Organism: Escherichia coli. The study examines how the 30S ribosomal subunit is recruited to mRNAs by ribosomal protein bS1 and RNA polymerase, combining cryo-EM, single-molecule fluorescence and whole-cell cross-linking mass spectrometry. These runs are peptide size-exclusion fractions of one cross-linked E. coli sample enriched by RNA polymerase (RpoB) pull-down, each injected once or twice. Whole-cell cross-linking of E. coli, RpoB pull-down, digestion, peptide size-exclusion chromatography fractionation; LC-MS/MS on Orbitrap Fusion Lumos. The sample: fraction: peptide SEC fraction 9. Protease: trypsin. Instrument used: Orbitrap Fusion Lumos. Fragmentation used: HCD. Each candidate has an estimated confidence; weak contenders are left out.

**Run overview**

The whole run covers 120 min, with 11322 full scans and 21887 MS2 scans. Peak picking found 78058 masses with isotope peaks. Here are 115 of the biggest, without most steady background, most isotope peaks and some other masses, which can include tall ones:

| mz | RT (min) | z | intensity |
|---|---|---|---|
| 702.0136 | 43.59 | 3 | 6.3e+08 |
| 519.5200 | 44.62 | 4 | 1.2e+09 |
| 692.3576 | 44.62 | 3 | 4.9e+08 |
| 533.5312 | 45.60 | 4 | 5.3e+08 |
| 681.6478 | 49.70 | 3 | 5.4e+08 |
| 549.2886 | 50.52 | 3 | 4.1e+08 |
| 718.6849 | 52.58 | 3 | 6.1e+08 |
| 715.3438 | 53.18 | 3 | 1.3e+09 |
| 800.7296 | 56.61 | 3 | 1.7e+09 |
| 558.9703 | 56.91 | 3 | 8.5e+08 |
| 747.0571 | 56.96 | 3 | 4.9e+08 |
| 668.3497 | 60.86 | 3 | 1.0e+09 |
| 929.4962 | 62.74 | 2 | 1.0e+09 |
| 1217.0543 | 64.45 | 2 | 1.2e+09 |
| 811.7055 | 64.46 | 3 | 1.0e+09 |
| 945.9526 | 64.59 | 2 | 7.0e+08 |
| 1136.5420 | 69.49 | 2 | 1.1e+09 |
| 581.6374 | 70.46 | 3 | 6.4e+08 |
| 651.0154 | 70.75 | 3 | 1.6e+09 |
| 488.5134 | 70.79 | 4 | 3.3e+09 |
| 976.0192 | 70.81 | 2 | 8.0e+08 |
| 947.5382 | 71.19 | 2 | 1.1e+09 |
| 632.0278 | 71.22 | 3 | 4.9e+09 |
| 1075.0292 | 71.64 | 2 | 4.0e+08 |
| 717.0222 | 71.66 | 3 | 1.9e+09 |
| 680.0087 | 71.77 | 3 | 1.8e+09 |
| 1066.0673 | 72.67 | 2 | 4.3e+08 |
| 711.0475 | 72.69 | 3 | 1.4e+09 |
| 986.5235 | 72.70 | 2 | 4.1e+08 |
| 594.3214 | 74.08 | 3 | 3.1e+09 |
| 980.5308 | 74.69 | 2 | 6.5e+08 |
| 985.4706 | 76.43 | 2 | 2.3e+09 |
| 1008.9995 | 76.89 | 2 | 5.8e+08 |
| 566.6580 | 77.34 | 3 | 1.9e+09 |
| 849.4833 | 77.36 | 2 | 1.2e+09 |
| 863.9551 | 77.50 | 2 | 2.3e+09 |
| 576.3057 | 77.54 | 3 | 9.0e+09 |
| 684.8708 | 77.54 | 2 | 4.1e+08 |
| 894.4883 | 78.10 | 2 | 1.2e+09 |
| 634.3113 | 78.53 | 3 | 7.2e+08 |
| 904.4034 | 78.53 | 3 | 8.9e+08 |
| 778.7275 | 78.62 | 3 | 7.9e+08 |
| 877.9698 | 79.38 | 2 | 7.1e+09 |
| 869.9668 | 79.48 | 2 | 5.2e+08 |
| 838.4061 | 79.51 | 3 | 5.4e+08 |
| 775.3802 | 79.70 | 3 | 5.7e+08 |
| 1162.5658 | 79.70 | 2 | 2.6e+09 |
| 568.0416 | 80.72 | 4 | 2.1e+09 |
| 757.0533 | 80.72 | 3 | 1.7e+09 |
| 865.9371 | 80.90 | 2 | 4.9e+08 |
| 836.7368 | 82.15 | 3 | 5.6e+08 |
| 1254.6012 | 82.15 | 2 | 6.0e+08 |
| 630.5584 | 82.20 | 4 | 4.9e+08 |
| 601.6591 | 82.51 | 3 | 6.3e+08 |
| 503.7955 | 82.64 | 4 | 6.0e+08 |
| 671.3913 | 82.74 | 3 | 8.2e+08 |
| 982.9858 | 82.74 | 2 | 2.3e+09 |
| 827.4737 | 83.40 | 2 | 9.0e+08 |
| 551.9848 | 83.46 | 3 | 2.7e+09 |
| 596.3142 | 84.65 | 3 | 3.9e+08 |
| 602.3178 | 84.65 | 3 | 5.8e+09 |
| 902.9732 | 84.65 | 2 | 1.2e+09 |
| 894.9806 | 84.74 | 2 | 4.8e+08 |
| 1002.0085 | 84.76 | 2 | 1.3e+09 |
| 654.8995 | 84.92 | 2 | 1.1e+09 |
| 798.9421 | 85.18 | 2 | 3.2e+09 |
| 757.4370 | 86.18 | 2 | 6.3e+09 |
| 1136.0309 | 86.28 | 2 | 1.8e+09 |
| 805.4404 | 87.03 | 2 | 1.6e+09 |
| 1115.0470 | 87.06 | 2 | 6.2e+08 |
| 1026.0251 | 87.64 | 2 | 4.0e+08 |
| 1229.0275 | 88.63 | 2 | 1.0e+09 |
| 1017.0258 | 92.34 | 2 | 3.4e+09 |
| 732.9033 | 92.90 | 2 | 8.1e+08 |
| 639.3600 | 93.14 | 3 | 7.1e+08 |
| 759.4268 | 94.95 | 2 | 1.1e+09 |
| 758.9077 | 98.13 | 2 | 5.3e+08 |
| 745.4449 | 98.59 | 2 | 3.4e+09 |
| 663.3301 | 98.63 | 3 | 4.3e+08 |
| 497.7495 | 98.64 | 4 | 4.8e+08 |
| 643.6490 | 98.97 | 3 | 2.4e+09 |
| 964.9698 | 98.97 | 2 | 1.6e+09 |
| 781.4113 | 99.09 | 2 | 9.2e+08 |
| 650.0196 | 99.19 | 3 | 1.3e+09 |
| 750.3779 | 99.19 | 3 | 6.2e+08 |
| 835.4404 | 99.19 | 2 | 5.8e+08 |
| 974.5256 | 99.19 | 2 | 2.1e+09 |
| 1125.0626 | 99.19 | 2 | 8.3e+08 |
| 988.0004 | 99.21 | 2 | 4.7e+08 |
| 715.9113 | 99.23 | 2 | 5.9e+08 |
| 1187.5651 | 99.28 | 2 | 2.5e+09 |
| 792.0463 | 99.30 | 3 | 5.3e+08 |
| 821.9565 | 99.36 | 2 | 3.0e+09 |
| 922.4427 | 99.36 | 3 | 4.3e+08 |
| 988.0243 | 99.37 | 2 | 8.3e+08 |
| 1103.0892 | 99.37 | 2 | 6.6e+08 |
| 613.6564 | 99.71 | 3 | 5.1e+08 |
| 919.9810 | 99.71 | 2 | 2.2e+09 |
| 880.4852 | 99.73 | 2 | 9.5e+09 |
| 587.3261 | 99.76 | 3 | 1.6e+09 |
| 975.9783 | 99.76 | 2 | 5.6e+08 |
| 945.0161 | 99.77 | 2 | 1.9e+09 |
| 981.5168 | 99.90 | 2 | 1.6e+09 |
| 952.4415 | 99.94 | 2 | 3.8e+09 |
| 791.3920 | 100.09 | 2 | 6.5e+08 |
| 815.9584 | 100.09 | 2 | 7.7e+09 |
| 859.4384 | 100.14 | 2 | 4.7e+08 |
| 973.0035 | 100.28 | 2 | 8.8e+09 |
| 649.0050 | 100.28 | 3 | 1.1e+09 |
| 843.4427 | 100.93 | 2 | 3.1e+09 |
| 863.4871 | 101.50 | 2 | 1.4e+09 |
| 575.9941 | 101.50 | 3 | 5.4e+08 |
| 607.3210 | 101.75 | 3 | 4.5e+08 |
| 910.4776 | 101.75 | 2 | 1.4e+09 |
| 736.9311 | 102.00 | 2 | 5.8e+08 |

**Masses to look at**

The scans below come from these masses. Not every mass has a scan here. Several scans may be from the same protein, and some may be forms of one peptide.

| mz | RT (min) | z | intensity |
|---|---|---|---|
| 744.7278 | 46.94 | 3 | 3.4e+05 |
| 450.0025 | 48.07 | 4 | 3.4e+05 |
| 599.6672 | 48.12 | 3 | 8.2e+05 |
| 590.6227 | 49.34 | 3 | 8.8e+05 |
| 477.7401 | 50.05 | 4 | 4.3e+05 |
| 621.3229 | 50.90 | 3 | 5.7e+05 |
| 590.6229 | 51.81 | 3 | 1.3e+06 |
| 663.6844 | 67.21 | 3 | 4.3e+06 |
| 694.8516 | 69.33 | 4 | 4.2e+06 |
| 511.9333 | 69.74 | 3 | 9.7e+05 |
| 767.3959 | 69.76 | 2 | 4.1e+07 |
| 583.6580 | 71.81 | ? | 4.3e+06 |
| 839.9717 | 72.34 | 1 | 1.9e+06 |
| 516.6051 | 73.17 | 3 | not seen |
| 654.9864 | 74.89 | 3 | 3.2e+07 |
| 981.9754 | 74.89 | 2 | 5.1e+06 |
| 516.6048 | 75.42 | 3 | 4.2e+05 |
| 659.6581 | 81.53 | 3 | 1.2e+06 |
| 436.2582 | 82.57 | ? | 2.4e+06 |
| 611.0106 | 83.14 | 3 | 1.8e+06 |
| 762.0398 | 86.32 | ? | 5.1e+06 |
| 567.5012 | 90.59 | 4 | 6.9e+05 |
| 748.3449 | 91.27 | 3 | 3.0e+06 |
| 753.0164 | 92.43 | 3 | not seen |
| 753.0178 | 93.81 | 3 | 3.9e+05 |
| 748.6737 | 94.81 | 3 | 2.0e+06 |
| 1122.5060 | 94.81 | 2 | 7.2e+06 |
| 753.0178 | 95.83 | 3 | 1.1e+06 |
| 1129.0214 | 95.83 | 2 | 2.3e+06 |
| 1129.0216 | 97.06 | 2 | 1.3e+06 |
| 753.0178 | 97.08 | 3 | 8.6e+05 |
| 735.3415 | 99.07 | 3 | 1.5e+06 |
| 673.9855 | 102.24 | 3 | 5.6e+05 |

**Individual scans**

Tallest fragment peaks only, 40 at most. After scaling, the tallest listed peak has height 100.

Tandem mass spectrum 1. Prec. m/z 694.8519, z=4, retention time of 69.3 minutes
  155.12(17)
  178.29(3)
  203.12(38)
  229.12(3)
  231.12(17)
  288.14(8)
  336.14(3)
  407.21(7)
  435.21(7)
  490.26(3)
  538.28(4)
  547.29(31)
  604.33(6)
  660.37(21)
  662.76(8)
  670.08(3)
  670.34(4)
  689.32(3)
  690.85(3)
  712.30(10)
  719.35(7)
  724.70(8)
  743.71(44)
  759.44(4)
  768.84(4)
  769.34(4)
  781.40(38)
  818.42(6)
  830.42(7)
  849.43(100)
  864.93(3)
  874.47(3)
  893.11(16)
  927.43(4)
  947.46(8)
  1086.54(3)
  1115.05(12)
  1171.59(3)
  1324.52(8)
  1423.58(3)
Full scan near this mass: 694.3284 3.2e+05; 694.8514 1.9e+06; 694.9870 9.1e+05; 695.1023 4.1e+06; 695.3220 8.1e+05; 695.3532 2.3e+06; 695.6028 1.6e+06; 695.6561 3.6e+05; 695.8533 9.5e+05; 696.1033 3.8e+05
Peak annotations:
203.12 → a2
229.12 → int. EV
231.12 → b2
288.14 → b3
336.14 → int. MGF
407.21 → a4
435.21 → b4
538.28 → y9^2+
604.33 → y5
670.08 → y25^4+
670.34 → y25^4+ M+1
719.35 → y6
724.70 → y20^3+
743.71 → y21^3+
781.40 → y22^3+
818.42 → y7
830.42 → y23^3+
849.43 → y24^3+
893.11 → y25^3+
947.46 → y8
1086.54 → y20^2+
1115.05 → y21^2+
1171.59 → y22^2+
Putative peptide: VMGFIGGTSDRPAPISDKEVDAIMNR
Match confidence: 90%
Also possible: n/a
Source protein: Transcription termination/antitermination protein NusG (nusG, P0AFG1)

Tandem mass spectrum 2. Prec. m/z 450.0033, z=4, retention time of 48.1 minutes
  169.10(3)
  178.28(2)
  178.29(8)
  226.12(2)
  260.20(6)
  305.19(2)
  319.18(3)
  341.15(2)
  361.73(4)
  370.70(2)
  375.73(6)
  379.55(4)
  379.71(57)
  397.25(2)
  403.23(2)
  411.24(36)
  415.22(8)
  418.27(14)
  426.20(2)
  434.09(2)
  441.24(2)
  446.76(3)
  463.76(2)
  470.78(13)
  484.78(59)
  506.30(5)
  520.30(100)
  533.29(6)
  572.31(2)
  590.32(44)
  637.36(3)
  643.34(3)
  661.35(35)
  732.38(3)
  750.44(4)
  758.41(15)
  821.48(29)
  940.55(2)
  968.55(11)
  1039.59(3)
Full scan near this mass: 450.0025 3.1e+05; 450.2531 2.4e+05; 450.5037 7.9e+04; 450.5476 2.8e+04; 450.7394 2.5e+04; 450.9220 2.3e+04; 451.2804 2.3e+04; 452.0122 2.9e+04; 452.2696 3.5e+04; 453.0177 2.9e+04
Peak annotations:
169.10 → int. AP
226.12 → int. PAG
260.20 → y2
319.18 → b5^2+
341.15 → int. PAGD
370.70 → y8-H2O^2+
375.73 → b6^2+
379.55 → b10^3+
379.71 → y8^2+
403.23 → b11^3+
411.24 → b7^2+
415.22 → y9^2+
418.27 → y4
441.24 → b3
484.78 → b8^2+
520.30 → b9^2+
533.29 → y5
572.31 → y6-H2O
590.32 → y6
637.36 → b5
643.34 → y7-H2O
661.35 → y7
750.44 → b6
758.41 → y8
821.48 → b7
940.55 → a8
968.55 → b8
1039.59 → b9
Putative peptide: FHRPVIAFAPAGDGTLK
Match confidence: 99%
Also possible: n/a
Source protein: Single-stranded-DNA-specific exonuclease RecJ (recJ, P21893)

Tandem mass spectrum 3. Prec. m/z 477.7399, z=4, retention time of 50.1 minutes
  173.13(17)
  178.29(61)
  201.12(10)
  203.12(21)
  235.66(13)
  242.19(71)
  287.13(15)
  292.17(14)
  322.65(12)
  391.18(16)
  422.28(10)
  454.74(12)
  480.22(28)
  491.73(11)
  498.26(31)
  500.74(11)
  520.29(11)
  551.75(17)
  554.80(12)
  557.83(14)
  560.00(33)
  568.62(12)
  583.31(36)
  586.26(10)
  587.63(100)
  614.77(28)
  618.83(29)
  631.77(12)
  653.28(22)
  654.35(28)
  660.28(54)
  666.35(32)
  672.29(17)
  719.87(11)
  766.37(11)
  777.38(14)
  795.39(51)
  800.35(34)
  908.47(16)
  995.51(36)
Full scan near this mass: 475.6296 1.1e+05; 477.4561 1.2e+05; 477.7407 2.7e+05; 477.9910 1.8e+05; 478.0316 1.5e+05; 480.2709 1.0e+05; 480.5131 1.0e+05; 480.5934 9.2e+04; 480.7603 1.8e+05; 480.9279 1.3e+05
Peak annotations:
173.13 → int. LS-CO
201.12 → int. LS
422.28 → y3
454.74 → y7^2+
491.73 → b11-H2O^2+
498.26 → y8^2+
500.74 → b11^2+
554.80 → y9^2+
568.62 → y16^3+
583.31 → y10^2+
587.63 → y17^3+
618.83 → y11^2+
654.35 → y12^2+
666.35 → y5
672.29 → b7
719.87 → y13^2+
777.38 → y6-H2O
795.39 → y6
800.35 → b9
908.47 → y7
995.51 → y8
Putative peptide: FGGHAMAAGLSLEEDKFK
Match confidence: 99%
Also possible: n/a
Source protein: Single-stranded-DNA-specific exonuclease RecJ (recJ, P21893)

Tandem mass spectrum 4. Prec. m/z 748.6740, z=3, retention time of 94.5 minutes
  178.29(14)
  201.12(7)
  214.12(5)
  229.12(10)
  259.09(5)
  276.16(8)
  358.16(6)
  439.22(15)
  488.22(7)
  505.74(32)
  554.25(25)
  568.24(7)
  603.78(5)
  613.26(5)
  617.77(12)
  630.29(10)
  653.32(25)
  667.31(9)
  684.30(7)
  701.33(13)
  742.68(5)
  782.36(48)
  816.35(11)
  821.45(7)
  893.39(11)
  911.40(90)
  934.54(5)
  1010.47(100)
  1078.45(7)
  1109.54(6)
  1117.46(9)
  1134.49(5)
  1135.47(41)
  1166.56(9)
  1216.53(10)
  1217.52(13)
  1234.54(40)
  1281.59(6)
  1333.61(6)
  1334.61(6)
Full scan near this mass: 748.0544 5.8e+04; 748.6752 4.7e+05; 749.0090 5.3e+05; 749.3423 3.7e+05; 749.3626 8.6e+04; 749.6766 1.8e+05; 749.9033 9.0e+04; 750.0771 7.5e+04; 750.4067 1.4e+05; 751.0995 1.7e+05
Peak annotations:
201.12 → int. VE-CO
214.12 → b2
229.12 → int. VE
259.09 → int. EE
276.16 → y2
358.16 → int. VEE
439.22 → y3
505.74 → y8^2+
554.25 → y4
613.26 → b6-NH3
630.29 → b6
653.32 → y5
684.30 → b7-NH3
701.33 → b7
742.68 → precursor-H2O^3+
782.36 → y6
816.35 → b8
893.39 → y7-H2O
911.40 → y7
1010.47 → y8
1078.45 → b10
1109.54 → y9
1117.46 → b11-H2O
1135.47 → b11
1166.56 → y10
1216.53 → b12-H2O
1217.52 → b12-NH3
1234.54 → b12
1281.59 → y11
1333.61 → b13
1334.61 → b13 M+1
Putative peptide: VNDGPFADFN[Deamidated]GVVEEVDYEK
Match confidence: 99%
Also possible: n/a
Source protein: Transcription termination/antitermination protein NusG (nusG, P0AFG1)

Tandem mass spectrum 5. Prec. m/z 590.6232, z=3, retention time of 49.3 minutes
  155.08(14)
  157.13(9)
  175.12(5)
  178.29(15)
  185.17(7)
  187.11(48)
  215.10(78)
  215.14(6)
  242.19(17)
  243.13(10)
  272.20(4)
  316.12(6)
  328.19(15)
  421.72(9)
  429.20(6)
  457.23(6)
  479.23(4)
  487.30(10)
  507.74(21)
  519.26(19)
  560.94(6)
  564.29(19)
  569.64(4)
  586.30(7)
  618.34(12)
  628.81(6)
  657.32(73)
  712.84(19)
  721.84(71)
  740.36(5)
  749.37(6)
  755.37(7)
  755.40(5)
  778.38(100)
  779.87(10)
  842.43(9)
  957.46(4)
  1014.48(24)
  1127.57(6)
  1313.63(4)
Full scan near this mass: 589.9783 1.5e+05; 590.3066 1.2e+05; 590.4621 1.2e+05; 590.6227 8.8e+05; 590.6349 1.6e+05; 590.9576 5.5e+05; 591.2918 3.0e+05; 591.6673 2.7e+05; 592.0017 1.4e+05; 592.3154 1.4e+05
Peak annotations:
175.12 → y1
187.11 → a2
215.10 → b2
215.14 → int. IE-CO
243.13 → int. IE
316.12 → int. EGE
328.19 → b3
421.72 → y8^2+
429.20 → int. IEGE
457.23 → b4
479.23 → y9^2+
487.30 → y5
507.74 → y10^2+
519.26 → y15^3+
564.29 → y11^2+
618.34 → y6
628.81 → y12^2+
657.32 → y13^2+
712.84 → y14-H2O^2+
721.84 → y14^2+
755.40 → y7
778.38 → y15^2+
842.43 → y8
957.46 → y9
1014.48 → y10
1127.57 → y11
1313.63 → y13
Putative peptide: AE[Methyl]IEGEIGDSHMGLAAR
Match confidence: 90%
Also possible: n/a
Source protein: Protein RecA (recA, P0A7G8)

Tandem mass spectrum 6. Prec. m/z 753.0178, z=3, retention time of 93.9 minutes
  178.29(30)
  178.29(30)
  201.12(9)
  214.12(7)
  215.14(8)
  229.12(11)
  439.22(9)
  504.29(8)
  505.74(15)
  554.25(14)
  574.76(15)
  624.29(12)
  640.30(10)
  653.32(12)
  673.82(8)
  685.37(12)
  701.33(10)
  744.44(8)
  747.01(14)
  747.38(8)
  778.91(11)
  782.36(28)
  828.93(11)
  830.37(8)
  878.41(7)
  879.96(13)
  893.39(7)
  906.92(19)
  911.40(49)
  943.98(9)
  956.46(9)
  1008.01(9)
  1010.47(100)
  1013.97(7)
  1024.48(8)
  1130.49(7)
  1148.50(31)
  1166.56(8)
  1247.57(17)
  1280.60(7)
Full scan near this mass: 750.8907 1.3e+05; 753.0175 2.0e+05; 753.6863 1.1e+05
Peak annotations: nothing assigned
Putative peptide: no confident match

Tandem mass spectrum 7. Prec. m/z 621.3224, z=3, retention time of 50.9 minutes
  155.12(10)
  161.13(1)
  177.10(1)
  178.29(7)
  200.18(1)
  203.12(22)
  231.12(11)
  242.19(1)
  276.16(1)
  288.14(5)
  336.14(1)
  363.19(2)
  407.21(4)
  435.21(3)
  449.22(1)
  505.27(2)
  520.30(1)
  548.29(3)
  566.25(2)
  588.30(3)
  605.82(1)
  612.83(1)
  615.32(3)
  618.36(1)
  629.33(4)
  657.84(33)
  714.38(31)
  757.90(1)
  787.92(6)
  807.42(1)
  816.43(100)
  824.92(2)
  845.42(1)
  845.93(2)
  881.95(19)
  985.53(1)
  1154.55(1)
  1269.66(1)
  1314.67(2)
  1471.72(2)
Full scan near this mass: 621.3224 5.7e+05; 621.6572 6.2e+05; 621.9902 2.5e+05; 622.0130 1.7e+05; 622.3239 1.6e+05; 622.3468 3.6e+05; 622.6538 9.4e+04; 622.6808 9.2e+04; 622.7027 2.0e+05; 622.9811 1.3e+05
Peak annotations: nothing assigned
Putative peptide: unassigned

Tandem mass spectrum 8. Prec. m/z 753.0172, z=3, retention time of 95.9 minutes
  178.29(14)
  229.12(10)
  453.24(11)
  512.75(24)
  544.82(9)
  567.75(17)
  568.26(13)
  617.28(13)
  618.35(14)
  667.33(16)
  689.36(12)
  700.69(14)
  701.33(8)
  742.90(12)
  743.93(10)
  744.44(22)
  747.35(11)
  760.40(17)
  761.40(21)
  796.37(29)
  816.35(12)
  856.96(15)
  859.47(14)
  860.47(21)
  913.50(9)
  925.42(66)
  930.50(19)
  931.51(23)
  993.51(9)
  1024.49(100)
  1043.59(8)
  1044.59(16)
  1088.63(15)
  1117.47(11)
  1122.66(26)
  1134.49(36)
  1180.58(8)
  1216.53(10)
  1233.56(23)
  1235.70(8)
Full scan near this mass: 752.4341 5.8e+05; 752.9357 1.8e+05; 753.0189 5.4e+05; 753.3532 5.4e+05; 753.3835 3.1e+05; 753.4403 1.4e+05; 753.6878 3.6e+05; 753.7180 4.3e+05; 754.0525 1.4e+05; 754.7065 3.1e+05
Peak annotations:
229.12 → int. VE
453.24 → y3
512.75 → y8^2+
568.26 → y4
667.33 → y5
701.33 → b7
747.35 → precursor-NH3^3+
796.37 → y6
816.35 → b8
925.42 → y7
1024.49 → y8
1117.47 → b11-NH3
1134.49 → b11
1180.58 → y10
1216.53 → b12-NH3
1233.56 → b12
Putative peptide: VNDGPFADFNGVVEEVDYE[Methyl]K
Match confidence: 85%
Also possible: n/a
Source protein: Transcription termination/antitermination protein NusG (nusG, P0AFG1)

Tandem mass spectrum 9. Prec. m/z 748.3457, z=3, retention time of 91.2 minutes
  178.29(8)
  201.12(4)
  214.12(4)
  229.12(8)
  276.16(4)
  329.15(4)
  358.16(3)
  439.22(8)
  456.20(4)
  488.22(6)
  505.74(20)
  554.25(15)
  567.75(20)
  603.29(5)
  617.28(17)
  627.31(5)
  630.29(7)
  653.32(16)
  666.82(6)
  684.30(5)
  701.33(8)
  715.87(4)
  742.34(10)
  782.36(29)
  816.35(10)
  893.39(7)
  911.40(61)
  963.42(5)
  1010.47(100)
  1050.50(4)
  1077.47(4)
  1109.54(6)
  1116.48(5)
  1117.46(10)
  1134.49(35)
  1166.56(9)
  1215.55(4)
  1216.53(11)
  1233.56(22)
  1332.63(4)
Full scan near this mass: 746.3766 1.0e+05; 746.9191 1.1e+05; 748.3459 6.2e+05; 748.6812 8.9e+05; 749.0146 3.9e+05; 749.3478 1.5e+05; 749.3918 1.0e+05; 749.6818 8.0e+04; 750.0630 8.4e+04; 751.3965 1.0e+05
Against scan 4, this peptide measures about 0.98 Da lighter. The peaks in common include that scan's y4, y5, y6, y7, y8, y8^2+, y9 and y10. Moved by the same mass: scan 4's b10 to 1077.47, b11 to 1134.49, b12 to 1233.56, b13 to 1332.63.
Peak annotations:
201.12 → int. VE-CO
214.12 → b2
229.12 → int. VE
276.16 → y2
329.15 → b3
358.16 → int. VEE
439.22 → y3
456.20 → y7^2+
505.74 → y8^2+
554.25 → y4
630.29 → b6
653.32 → y5
684.30 → b7-NH3
701.33 → b7
742.34 → precursor-H2O^3+
782.36 → y6
816.35 → b8
893.39 → y7-H2O
911.40 → y7
963.42 → b9
1010.47 → y8
1077.47 → b10
1109.54 → y9
1116.48 → b11-H2O
1117.46 → b11-NH3
1134.49 → b11
1166.56 → y10
1215.55 → b12-H2O
1216.53 → b12-NH3
1233.56 → b12
1332.63 → b13
Putative peptide: VNDGPFADFNGVVEEVDYEK
Match confidence: 99%
Also possible: n/a
Source protein: Transcription termination/antitermination protein NusG (nusG, P0AFG1)

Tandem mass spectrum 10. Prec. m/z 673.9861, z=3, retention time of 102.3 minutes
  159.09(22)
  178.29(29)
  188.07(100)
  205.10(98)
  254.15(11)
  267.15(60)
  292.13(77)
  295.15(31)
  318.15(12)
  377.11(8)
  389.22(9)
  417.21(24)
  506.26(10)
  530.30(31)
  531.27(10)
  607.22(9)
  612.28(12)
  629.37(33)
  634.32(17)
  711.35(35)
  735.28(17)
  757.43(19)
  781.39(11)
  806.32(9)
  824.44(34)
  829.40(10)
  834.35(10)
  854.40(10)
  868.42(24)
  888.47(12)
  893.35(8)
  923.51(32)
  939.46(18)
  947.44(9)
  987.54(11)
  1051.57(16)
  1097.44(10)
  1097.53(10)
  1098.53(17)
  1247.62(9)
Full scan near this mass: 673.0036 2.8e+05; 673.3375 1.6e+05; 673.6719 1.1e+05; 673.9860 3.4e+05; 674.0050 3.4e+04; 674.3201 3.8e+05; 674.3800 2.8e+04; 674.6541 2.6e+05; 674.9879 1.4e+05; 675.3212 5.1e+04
Peak annotations:
159.09 → imm W
205.10 → y1
267.15 → a2
292.13 → y2
295.15 → b2
318.15 → int. PGY
377.11 → int. M[Oxidation]ND
417.21 → int. PGYV
530.30 → int. PGYVL
612.28 → b5
629.37 → int. PGYVLV
711.35 → b6
824.44 → b7
923.51 → b8
1051.57 → b9
1097.44 → y9
Putative peptide: FFPGYVLVQMVM[Oxidation]NDASW
Match confidence: 50%
Also possible: FFPGYVLVQM[Oxidation]VMNDASW (45%)
Source protein: Transcription termination/antitermination protein NusG (nusG, P0AFG1)

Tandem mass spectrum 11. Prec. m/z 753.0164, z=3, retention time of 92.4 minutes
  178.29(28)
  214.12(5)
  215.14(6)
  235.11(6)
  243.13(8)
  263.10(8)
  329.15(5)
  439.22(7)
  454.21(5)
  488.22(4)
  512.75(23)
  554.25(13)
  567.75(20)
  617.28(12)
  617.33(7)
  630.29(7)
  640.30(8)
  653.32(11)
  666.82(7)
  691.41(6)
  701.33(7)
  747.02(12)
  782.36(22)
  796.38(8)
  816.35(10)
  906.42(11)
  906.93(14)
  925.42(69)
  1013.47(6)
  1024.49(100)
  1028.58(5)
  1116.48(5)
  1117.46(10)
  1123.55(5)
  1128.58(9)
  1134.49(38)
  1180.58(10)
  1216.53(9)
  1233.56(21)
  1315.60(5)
Same precursor as scan 8, but 3 min earlier. A modification may sit on another residue here, which would move the fragments between the two sites. Recurring here: that scan's b7, b8, b11, b12, y7, y8, y8^2+ and y10.
Peak annotations:
214.12 → b2
215.14 → int. VE[Methyl]-CO
235.11 → int. DF-CO
243.13 → int. VE[Methyl]
263.10 → int. DF
329.15 → b3
439.22 → y3
454.21 → y7-H2O^2+
512.75 → y8^2+
554.25 → y4
630.29 → b6
653.32 → y5
701.33 → b7
747.02 → precursor-H2O^3+
782.36 → y6
816.35 → b8
925.42 → y7
1013.47 → y18-H2O^2+
1024.49 → y8
1116.48 → b11-H2O
1117.46 → b11-NH3
1123.55 → y9
1134.49 → b11
1180.58 → y10
1216.53 → b12-NH3
1233.56 → b12
1315.60 → b13-NH3
Putative peptide: VNDGPFADFNGVVE[Methyl]EVDYEK
Match confidence: 60%
Also possible: VNDGPFADFNGVVEE[Methyl]VDYEK (25%)
Source protein: Transcription termination/antitermination protein NusG (nusG, P0AFG1)

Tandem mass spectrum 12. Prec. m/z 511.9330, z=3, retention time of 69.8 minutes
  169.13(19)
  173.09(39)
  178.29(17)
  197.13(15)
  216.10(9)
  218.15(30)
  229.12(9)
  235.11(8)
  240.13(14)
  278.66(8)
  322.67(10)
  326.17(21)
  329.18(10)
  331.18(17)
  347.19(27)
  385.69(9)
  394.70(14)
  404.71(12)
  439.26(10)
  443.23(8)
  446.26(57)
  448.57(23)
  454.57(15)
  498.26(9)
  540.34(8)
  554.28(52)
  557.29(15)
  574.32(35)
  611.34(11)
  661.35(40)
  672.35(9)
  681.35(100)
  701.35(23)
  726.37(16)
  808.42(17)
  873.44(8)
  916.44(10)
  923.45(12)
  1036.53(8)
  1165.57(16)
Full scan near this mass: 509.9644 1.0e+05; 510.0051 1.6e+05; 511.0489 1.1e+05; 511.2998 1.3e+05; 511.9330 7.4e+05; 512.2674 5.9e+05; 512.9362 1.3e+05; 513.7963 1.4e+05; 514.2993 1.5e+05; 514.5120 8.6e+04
Peak annotations:
169.13 → int. PV-CO
173.09 → b2
197.13 → int. PV
216.10 → int. SQ
218.15 → y2
229.12 → int. VE
235.11 → int. FS
278.66 → y5-H2O^2+
322.67 → y6-NH3^2+
326.17 → int. PVE
329.18 → y3-H2O
331.18 → y6^2+
347.19 → y3
404.71 → y7^2+
439.26 → int. PVEL
446.26 → y4
454.57 → y12^3+
498.26 → b5
554.28 → int. PVELD
557.29 → y5-NH3
574.32 → y5
611.34 → b6
661.35 → y6
672.35 → y12-H2O^2+
681.35 → y12^2+
701.35 → int. PVELDF
726.37 → b7
808.42 → y7
873.44 → b8
923.45 → y8
1036.53 → y9
1165.57 → y10
Putative peptide: ATPVELDFSQVEKA
Match confidence: 99%
Also possible: n/a
Source protein: Transcription termination/antitermination protein NusG (nusG, P0AFG1)

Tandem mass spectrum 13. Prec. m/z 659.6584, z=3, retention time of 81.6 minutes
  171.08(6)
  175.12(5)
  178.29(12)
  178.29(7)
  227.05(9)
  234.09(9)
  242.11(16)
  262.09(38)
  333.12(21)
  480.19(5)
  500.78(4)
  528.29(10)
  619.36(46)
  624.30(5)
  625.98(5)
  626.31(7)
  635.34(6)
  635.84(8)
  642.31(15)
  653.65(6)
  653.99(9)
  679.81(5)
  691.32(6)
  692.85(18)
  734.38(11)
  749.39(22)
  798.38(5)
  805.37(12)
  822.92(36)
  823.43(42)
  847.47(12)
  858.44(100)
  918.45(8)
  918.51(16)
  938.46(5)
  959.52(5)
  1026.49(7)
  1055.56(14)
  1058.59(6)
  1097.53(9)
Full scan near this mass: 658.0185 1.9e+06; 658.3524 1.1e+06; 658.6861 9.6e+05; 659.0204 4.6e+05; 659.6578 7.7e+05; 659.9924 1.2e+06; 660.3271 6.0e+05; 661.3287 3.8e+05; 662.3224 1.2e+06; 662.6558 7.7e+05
Peak annotations:
175.12 → y1
234.09 → a2
262.09 → b2
333.12 → b3
480.19 → b4
528.29 → y9^2+
619.36 → y5
625.98 → y16^3+
626.31 → y16^3+ M+1
635.34 → y11^2+
635.84 → y11^2+ M+1
653.65 → precursor-H2O^3+
653.99 → precursor-H2O^3+ M+1
679.81 → b12^2+
692.85 → y12^2+
734.38 → y6
749.39 → y13^2+
822.92 → y14^2+
823.43 → y14^2+ M+1
847.47 → y7
858.44 → y15^2+
918.51 → y8
938.46 → y16^2+
1055.56 → y9
Putative peptide: TC[Carbamidomethyl]AFIDAE[Methyl]HALDPIYAR
Match confidence: 85%
Also possible: n/a
Source protein: Protein RecA (recA, P0A7G8)

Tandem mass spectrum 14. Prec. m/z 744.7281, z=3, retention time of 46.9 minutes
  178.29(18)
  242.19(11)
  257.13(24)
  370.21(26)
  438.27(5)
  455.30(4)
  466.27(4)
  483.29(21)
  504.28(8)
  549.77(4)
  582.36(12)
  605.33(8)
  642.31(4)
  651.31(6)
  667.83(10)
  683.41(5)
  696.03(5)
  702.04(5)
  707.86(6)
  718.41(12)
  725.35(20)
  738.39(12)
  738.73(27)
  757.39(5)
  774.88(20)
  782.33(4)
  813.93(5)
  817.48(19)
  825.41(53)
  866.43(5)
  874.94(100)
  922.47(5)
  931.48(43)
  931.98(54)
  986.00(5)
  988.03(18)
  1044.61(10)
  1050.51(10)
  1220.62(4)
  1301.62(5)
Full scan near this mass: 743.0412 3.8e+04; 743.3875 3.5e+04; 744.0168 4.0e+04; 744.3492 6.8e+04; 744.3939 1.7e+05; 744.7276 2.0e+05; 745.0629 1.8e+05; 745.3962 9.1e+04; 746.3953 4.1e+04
Peak annotations:
257.13 → b3
370.21 → b4
455.30 → a5
466.27 → b5-NH3
483.29 → b5
582.36 → b6
667.83 → y13^2+
683.41 → b7
725.35 → y14^2+
738.39 → precursor-H2O^3+
738.73 → precursor-H2O^3+ M+1
774.88 → y15^2+
825.41 → y16^2+
866.43 → y17-NH3^2+
874.94 → y17^2+
922.47 → y18-H2O^2+
931.48 → y18^2+
931.98 → y18^2+ M+1
988.03 → y19^2+
1050.51 → y10
1220.62 → y12
Putative peptide: GAQLIVTVDNGISSHAGVEHAR selected as M+1
Match confidence: 90%
Also possible: n/a
Source protein: Single-stranded-DNA-specific exonuclease RecJ (recJ, P21893)

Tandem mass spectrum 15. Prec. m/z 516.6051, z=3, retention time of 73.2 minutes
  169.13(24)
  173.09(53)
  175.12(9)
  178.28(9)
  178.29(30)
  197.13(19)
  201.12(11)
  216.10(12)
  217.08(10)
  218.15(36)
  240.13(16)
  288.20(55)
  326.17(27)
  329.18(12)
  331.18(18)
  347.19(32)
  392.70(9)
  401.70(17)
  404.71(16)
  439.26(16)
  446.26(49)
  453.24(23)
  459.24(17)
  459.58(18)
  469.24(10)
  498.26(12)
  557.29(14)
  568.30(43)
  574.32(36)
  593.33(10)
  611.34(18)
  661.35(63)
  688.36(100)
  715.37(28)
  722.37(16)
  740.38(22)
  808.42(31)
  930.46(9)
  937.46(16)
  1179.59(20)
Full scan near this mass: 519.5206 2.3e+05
Peak annotations: nothing assigned
Putative peptide: none found

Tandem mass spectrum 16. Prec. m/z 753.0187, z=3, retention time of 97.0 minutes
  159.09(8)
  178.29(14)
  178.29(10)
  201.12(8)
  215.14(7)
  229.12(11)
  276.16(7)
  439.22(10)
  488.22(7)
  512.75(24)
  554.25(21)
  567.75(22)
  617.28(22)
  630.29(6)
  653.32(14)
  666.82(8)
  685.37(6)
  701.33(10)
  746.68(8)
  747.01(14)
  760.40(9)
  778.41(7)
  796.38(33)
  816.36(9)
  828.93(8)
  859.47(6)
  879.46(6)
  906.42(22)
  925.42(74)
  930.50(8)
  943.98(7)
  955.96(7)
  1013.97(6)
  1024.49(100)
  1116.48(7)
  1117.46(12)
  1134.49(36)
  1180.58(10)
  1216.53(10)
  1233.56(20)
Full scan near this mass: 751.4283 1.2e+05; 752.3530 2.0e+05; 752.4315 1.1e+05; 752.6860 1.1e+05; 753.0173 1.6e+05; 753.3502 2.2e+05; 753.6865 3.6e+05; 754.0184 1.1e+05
Same precursor as scan 8. A modification may sit on another residue here, which would move the fragments between the two sites. Recurring here: scan 8's b8, b11, b12, y6, y7, y8, y8^2+ and y10.
Peak annotations:
201.12 → int. VE-CO
229.12 → int. VE
276.16 → y2
439.22 → y3
512.75 → y8^2+
554.25 → y4
630.29 → b6
653.32 → y5
701.33 → b7
747.01 → precursor-H2O^3+
796.38 → y6
816.36 → b8
925.42 → y7
1024.49 → y8
1116.48 → b11-H2O
1117.46 → b11-NH3
1134.49 → b11
1180.58 → y10
1216.53 → b12-NH3
1233.56 → b12
Putative peptide: VNDGPFADFNGVVEE[Methyl]VDYEK
Match confidence: 90%
Also possible: n/a
Source protein: Transcription termination/antitermination protein NusG (nusG, P0AFG1)

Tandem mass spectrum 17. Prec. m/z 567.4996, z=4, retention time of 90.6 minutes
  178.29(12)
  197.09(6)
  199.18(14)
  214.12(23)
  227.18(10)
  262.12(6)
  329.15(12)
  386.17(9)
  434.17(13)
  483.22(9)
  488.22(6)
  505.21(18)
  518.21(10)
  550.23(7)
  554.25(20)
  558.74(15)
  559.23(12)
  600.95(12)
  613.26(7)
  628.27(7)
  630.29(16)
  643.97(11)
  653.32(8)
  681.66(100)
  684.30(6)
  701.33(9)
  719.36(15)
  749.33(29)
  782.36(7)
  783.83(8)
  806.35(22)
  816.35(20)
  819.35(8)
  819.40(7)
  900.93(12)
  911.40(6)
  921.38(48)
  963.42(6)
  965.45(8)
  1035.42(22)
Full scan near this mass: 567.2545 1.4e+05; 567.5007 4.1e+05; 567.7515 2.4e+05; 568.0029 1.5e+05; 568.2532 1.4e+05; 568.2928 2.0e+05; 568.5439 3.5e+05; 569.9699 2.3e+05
Relative to scan 9, this peptide measures about 23.95 Da heavier. Recurring here: scan 9's b3, b6, b7, b8, b9, y4, y5 and y6.
Peak annotations:
197.09 → b2-NH3
214.12 → b2
329.15 → b3
386.17 → b4
434.17 → int. DFNG
483.22 → b5
554.25 → y4
558.74 → y9-NH3^2+
613.26 → b6-NH3
630.29 → b6
653.32 → y5
684.30 → b7-NH3
701.33 → b7
782.36 → y6
783.83 → y13^2+
816.35 → b8
819.35 → y14^2+
963.42 → b9
Putative peptide: VNDGPFADFNGVVEEVDYEK with an aluminium ion in place of three protons (+23.958 Da) (unlocalised)
Match confidence: 90%
Also possible: n/a
Source protein: Transcription termination/antitermination protein NusG (nusG, P0AFG1)

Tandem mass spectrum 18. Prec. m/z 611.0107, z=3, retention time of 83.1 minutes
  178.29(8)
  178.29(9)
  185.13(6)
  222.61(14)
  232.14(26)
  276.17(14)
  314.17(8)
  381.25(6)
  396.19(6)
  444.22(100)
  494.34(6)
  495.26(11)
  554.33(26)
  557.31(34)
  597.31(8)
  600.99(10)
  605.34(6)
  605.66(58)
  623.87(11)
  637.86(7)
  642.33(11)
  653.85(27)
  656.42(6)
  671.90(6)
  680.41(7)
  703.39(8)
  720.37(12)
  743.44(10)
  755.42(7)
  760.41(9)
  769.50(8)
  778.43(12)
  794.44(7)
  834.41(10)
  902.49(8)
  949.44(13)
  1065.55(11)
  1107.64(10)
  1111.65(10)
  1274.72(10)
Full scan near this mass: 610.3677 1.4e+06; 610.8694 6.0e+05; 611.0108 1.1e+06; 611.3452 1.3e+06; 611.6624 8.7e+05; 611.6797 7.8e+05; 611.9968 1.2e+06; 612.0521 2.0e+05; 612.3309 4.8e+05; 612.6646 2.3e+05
Peak annotations:
222.61 → y4^2+
232.14 → y2
276.17 → b2
381.25 → int. PGLI
444.22 → y4
494.34 → int. PGLIL
557.31 → y5
605.34 → precursor-NH3^3+
637.86 → b11^2+
656.42 → b6
720.37 → y6
769.50 → b7
778.43 → y14^2+
834.41 → y7
949.44 → y8
1111.65 → b10
1274.72 → b11
Putative peptide: FKPGLILLDNYLPDGR
Match confidence: 99%
Also possible: n/a
Source protein: Transcriptional regulatory protein DpiA (dpiA, P0AEF6)

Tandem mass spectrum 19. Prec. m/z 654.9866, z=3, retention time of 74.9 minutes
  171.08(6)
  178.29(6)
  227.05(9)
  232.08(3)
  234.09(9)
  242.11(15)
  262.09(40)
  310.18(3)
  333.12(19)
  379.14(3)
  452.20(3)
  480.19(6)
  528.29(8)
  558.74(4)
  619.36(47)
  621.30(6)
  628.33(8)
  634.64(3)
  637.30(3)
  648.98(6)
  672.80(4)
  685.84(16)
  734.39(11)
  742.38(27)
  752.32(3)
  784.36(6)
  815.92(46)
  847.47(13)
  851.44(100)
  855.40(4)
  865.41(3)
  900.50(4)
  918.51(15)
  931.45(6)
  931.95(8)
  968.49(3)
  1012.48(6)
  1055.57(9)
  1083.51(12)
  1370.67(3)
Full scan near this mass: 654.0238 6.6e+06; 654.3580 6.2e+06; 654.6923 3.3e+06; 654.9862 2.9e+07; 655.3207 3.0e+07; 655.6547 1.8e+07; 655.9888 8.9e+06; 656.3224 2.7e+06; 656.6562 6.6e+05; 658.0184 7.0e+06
Relative to scan 13, this peptide measures about 14.02 Da lighter. The peaks in common include that scan's b3, b4, y5, y6, y7, y8, y9 and y9^2+. Moved by the same mass, divided by the ion's charge: scan 13's b12^2+ to 672.80, y11^2+ to 628.33, y12^2+ to 685.84, y13^2+ to 742.38, y14^2+ to 815.92.
Peak annotations:
232.08 → int. C[Carbamidomethyl]A
234.09 → a2
262.09 → b2
310.18 → y5^2+
333.12 → b3
379.14 → int. C[Carbamidomethyl]AF
452.20 → a4
480.19 → b4
528.29 → y9^2+
558.74 → b10^2+
619.36 → y5
621.30 → y16^3+
628.33 → y11^2+
648.98 → precursor-H2O^3+
672.80 → b12^2+
685.84 → y12^2+
734.39 → y6
742.38 → y13^2+
815.92 → y14^2+
847.47 → y7
851.44 → y15^2+
900.50 → y8-H2O
918.51 → y8
931.45 → y16^2+
931.95 → y16^2+ M+1
1055.57 → y9
1370.67 → y12
Putative peptide: TC[Carbamidomethyl]AFIDAEHALDPIYAR
Match confidence: 99%
Also possible: n/a
Source protein: Protein RecA (recA, P0A7G8)

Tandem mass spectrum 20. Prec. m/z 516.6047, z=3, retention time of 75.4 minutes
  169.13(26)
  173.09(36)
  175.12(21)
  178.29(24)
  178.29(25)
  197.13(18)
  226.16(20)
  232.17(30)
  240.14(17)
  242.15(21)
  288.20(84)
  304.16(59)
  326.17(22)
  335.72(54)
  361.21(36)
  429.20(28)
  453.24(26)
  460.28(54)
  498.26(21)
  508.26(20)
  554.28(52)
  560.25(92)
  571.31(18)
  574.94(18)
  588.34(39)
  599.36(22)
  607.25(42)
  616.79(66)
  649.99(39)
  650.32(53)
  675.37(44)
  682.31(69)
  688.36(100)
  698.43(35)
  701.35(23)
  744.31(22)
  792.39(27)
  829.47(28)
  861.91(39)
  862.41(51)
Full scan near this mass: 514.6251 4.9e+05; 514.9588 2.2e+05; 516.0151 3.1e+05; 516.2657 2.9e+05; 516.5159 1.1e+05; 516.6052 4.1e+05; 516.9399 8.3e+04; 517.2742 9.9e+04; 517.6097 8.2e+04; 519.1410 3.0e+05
Compared with scan 12, the neutral mass is about 14.02 Da heavier. Shared peaks include scan 12's b2 and b5. Moved by the same mass: scan 12's y2 to 232.17, y3 to 361.21, y4 to 460.28, y5 to 588.34, y6 to 675.37.
Peak annotations:
173.09 → b2
232.17 → y2
242.15 → a3
326.17 → int. PVE
361.21 → y3
460.28 → y4
498.26 → b5
554.28 → int. PVELD
571.31 → y5-NH3
588.34 → y5
675.37 → y6
688.36 → y12^2+
701.35 → int. PVELDF
Putative peptide: ATPVELDFSQVEK[Methyl]A
Match confidence: 50%
Also possible: ATPVELDFSQVE[Methyl]KA (35%)
Source protein: Transcription termination/antitermination protein NusG (nusG, P0AFG1)

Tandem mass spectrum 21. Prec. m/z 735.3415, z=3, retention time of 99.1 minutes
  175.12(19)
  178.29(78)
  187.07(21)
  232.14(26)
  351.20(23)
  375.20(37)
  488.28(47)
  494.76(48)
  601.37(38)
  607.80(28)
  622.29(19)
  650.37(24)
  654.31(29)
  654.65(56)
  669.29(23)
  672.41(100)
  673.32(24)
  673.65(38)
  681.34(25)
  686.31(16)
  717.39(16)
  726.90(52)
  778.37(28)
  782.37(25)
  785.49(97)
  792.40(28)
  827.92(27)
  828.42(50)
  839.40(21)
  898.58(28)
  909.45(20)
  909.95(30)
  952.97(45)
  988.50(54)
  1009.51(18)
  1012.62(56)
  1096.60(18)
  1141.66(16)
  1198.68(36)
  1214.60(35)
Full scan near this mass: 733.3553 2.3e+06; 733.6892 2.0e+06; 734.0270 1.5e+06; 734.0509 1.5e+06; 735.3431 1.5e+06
Peak annotations:
175.12 → y1
187.07 → b2
494.76 → y8^2+
607.80 → y10^2+
654.31 → y16^3+
654.65 → y16^3+ M+1
673.32 → y17^3+
673.65 → y17^3+ M+1
681.34 → y11^2+
778.37 → y6
839.40 → y14^2+
988.50 → y8
1214.60 → y10
Putative peptide: DAGPWGQMFPEPLFDGHFR
Match confidence: 90%
Also possible: n/a
Source protein: Single-stranded-DNA-specific exonuclease RecJ (recJ, P21893)

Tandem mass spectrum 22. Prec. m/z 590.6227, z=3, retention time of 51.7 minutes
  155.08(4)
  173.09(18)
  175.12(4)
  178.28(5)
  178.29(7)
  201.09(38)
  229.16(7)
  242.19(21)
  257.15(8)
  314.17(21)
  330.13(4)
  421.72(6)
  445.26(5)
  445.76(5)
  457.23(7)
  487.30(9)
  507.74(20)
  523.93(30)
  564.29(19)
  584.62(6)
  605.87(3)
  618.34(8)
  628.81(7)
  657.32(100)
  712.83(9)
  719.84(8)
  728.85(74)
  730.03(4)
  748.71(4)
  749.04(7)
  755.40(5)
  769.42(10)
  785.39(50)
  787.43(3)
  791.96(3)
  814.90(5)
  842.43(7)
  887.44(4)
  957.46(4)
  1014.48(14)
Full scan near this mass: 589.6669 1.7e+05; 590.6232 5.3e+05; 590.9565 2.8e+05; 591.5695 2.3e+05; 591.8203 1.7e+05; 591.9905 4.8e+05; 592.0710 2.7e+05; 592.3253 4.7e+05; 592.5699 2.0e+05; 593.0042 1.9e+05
Same precursor as scan 5, but 2 min later. A modification may sit on another residue here, which would move the fragments between the two sites. The peaks in common include scan 5's y8, y8^2+, y9, y10, y10^2+, y11^2+, y12^2+ and y13^2+.
Peak annotations:
173.09 → a2
175.12 → y1
201.09 → b2
229.16 → int. IE[Methyl]-CO
257.15 → int. IE[Methyl]
314.17 → b3
330.13 → int. E[Methyl]GE
421.72 → y8^2+
457.23 → b4
487.30 → y5
507.74 → y10^2+
523.93 → y15^3+
564.29 → y11^2+
584.62 → precursor-H2O^3+
618.34 → y6
628.81 → y12^2+
657.32 → y13^2+
719.84 → y14-H2O^2+
728.85 → y14^2+
755.40 → y7
785.39 → y15^2+
842.43 → y8
957.46 → y9
1014.48 → y10
Putative peptide: AEIE[Methyl]GEIGDSHMGLAAR
Match confidence: 90%
Also possible: n/a
Source protein: Protein RecA (recA, P0A7G8)

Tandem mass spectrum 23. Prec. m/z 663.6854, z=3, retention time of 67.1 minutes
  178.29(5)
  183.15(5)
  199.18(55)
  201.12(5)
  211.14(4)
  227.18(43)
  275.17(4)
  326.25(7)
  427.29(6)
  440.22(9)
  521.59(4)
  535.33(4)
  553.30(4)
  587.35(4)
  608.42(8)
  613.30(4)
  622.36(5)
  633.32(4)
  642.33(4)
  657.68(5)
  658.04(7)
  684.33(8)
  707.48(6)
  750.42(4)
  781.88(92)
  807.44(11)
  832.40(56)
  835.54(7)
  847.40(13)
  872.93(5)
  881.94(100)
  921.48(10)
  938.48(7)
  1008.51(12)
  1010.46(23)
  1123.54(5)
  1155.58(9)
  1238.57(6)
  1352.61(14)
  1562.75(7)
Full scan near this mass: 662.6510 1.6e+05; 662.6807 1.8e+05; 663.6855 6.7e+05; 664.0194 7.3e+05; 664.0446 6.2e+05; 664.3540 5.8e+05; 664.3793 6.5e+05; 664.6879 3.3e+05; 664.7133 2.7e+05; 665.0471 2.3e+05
Peak annotations:
183.15 → int. PI-CO
199.18 → a2
201.12 → int. VT
211.14 → int. PI
227.18 → b2
326.25 → b3
427.29 → b4
440.22 → int. PIND
553.30 → int. PINDI
613.30 → y5
657.68 → precursor-H2O^3+
684.33 → y6
781.88 → y13^2+
832.40 → y14^2+
847.40 → y7
872.93 → y15-H2O^2+
881.94 → y15^2+
938.48 → y16^2+
1010.46 → y8
1123.54 → y9
1238.57 → y10
1352.61 → y11
1562.75 → y13
Putative peptide: IIVTPINDIYYAEAHEK
Match confidence: 99%
Also possible: n/a
Source protein: Transcriptional regulatory protein YpdB (ypdB, P0AE40)
Probable co-eluting peptide: VKAPVIVQFSNGGASFIAGK [z=3] - y3 275.17, y5 535.33, b6 608.42, y6 622.36, b7 707.48, y8 750.42, y9 807.44, b8 835.54, y10 921.48, y11 1008.51, y12 1155.58

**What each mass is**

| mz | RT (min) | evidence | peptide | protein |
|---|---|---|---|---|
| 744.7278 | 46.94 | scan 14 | GAQLIVTVDNGISSHAGVEHAR selected as M+1 | recJ |
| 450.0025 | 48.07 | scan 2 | FHRPVIAFAPAGDGTLK | recJ |
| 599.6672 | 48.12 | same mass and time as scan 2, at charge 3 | FHRPVIAFAPAGDGTLK | recJ |
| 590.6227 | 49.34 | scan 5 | AE[Methyl]IEGEIGDSHMGLAAR | recA |
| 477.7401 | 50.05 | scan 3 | FGGHAMAAGLSLEEDKFK | recJ |
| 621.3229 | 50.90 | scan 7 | unassigned | - |
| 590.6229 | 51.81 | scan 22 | AEIE[Methyl]GEIGDSHMGLAAR | recA |
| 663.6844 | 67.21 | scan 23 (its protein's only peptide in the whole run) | IIVTPINDIYYAEAHEK | ypdB (rests on one peptide) |
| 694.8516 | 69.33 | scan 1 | VMGFIGGTSDRPAPISDKEVDAIMNR | nusG |
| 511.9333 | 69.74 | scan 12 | ATPVELDFSQVEKA | nusG |
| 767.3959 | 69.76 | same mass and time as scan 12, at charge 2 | ATPVELDFSQVEKA | nusG |
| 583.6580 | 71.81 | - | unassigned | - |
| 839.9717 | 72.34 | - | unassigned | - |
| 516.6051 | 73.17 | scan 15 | unassigned | - |
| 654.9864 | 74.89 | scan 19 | TC[Carbamidomethyl]AFIDAEHALDPIYAR | recA |
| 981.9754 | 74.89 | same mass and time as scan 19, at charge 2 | TC[Carbamidomethyl]AFIDAEHALDPIYAR | recA |
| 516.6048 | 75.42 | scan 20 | ATPVELDFSQVEK[Methyl]A (site uncertain) | nusG |
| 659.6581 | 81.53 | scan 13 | TC[Carbamidomethyl]AFIDAE[Methyl]HALDPIYAR | recA |
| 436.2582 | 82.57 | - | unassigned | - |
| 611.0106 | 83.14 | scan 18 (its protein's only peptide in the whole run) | FKPGLILLDNYLPDGR | dpiA (rests on one peptide) |
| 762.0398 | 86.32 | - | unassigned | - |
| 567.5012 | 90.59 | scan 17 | VNDGPFADFNGVVEEVDYEK with an aluminium ion in place of three protons (+23.958 Da) (unlocalised) | nusG |
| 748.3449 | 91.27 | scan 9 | VNDGPFADFNGVVEEVDYEK | nusG |
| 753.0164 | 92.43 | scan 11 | VNDGPFADFNGVVE[Methyl]EVDYEK (site uncertain) | nusG |
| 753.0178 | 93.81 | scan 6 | unassigned | - |
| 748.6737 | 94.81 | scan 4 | VNDGPFADFN[Deamidated]GVVEEVDYEK | nusG |
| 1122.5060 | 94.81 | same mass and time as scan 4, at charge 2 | VNDGPFADFN[Deamidated]GVVEEVDYEK | nusG |
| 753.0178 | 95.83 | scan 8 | VNDGPFADFNGVVEEVDYE[Methyl]K | nusG |
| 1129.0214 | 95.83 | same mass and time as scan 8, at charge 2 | VNDGPFADFNGVVEEVDYE[Methyl]K | nusG |
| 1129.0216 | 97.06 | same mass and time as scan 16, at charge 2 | VNDGPFADFNGVVEE[Methyl]VDYEK | nusG |
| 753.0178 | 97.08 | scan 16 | VNDGPFADFNGVVEE[Methyl]VDYEK | nusG |
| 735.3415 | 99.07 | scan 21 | DAGPWGQMFPEPLFDGHFR | recJ |
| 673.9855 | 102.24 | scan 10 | FFPGYVLVQMVM[Oxidation]NDASW (site uncertain) | nusG |

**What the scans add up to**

- Scans 1, 4, 8, 9, 10, 11, 12, 16, 17 and 20: 4 peptides of Transcription termination/antitermination protein NusG (nusG, P0AFG1). These scans cover residues 64-80, 89-114, 136-155 and 168-181 of its 181 residues.
- Scans 2, 3, 14 and 21: 4 peptides of Single-stranded-DNA-specific exonuclease RecJ (recJ, P21893). These scans cover residues 129-150, 381-397, 426-443 and 487-505 of its 577 residues.
- Scans 5, 13, 19 and 22: 2 peptides of Protein RecA (recA, P0A7G8). These scans cover residues 90-106 and 154-170 of its 353 residues.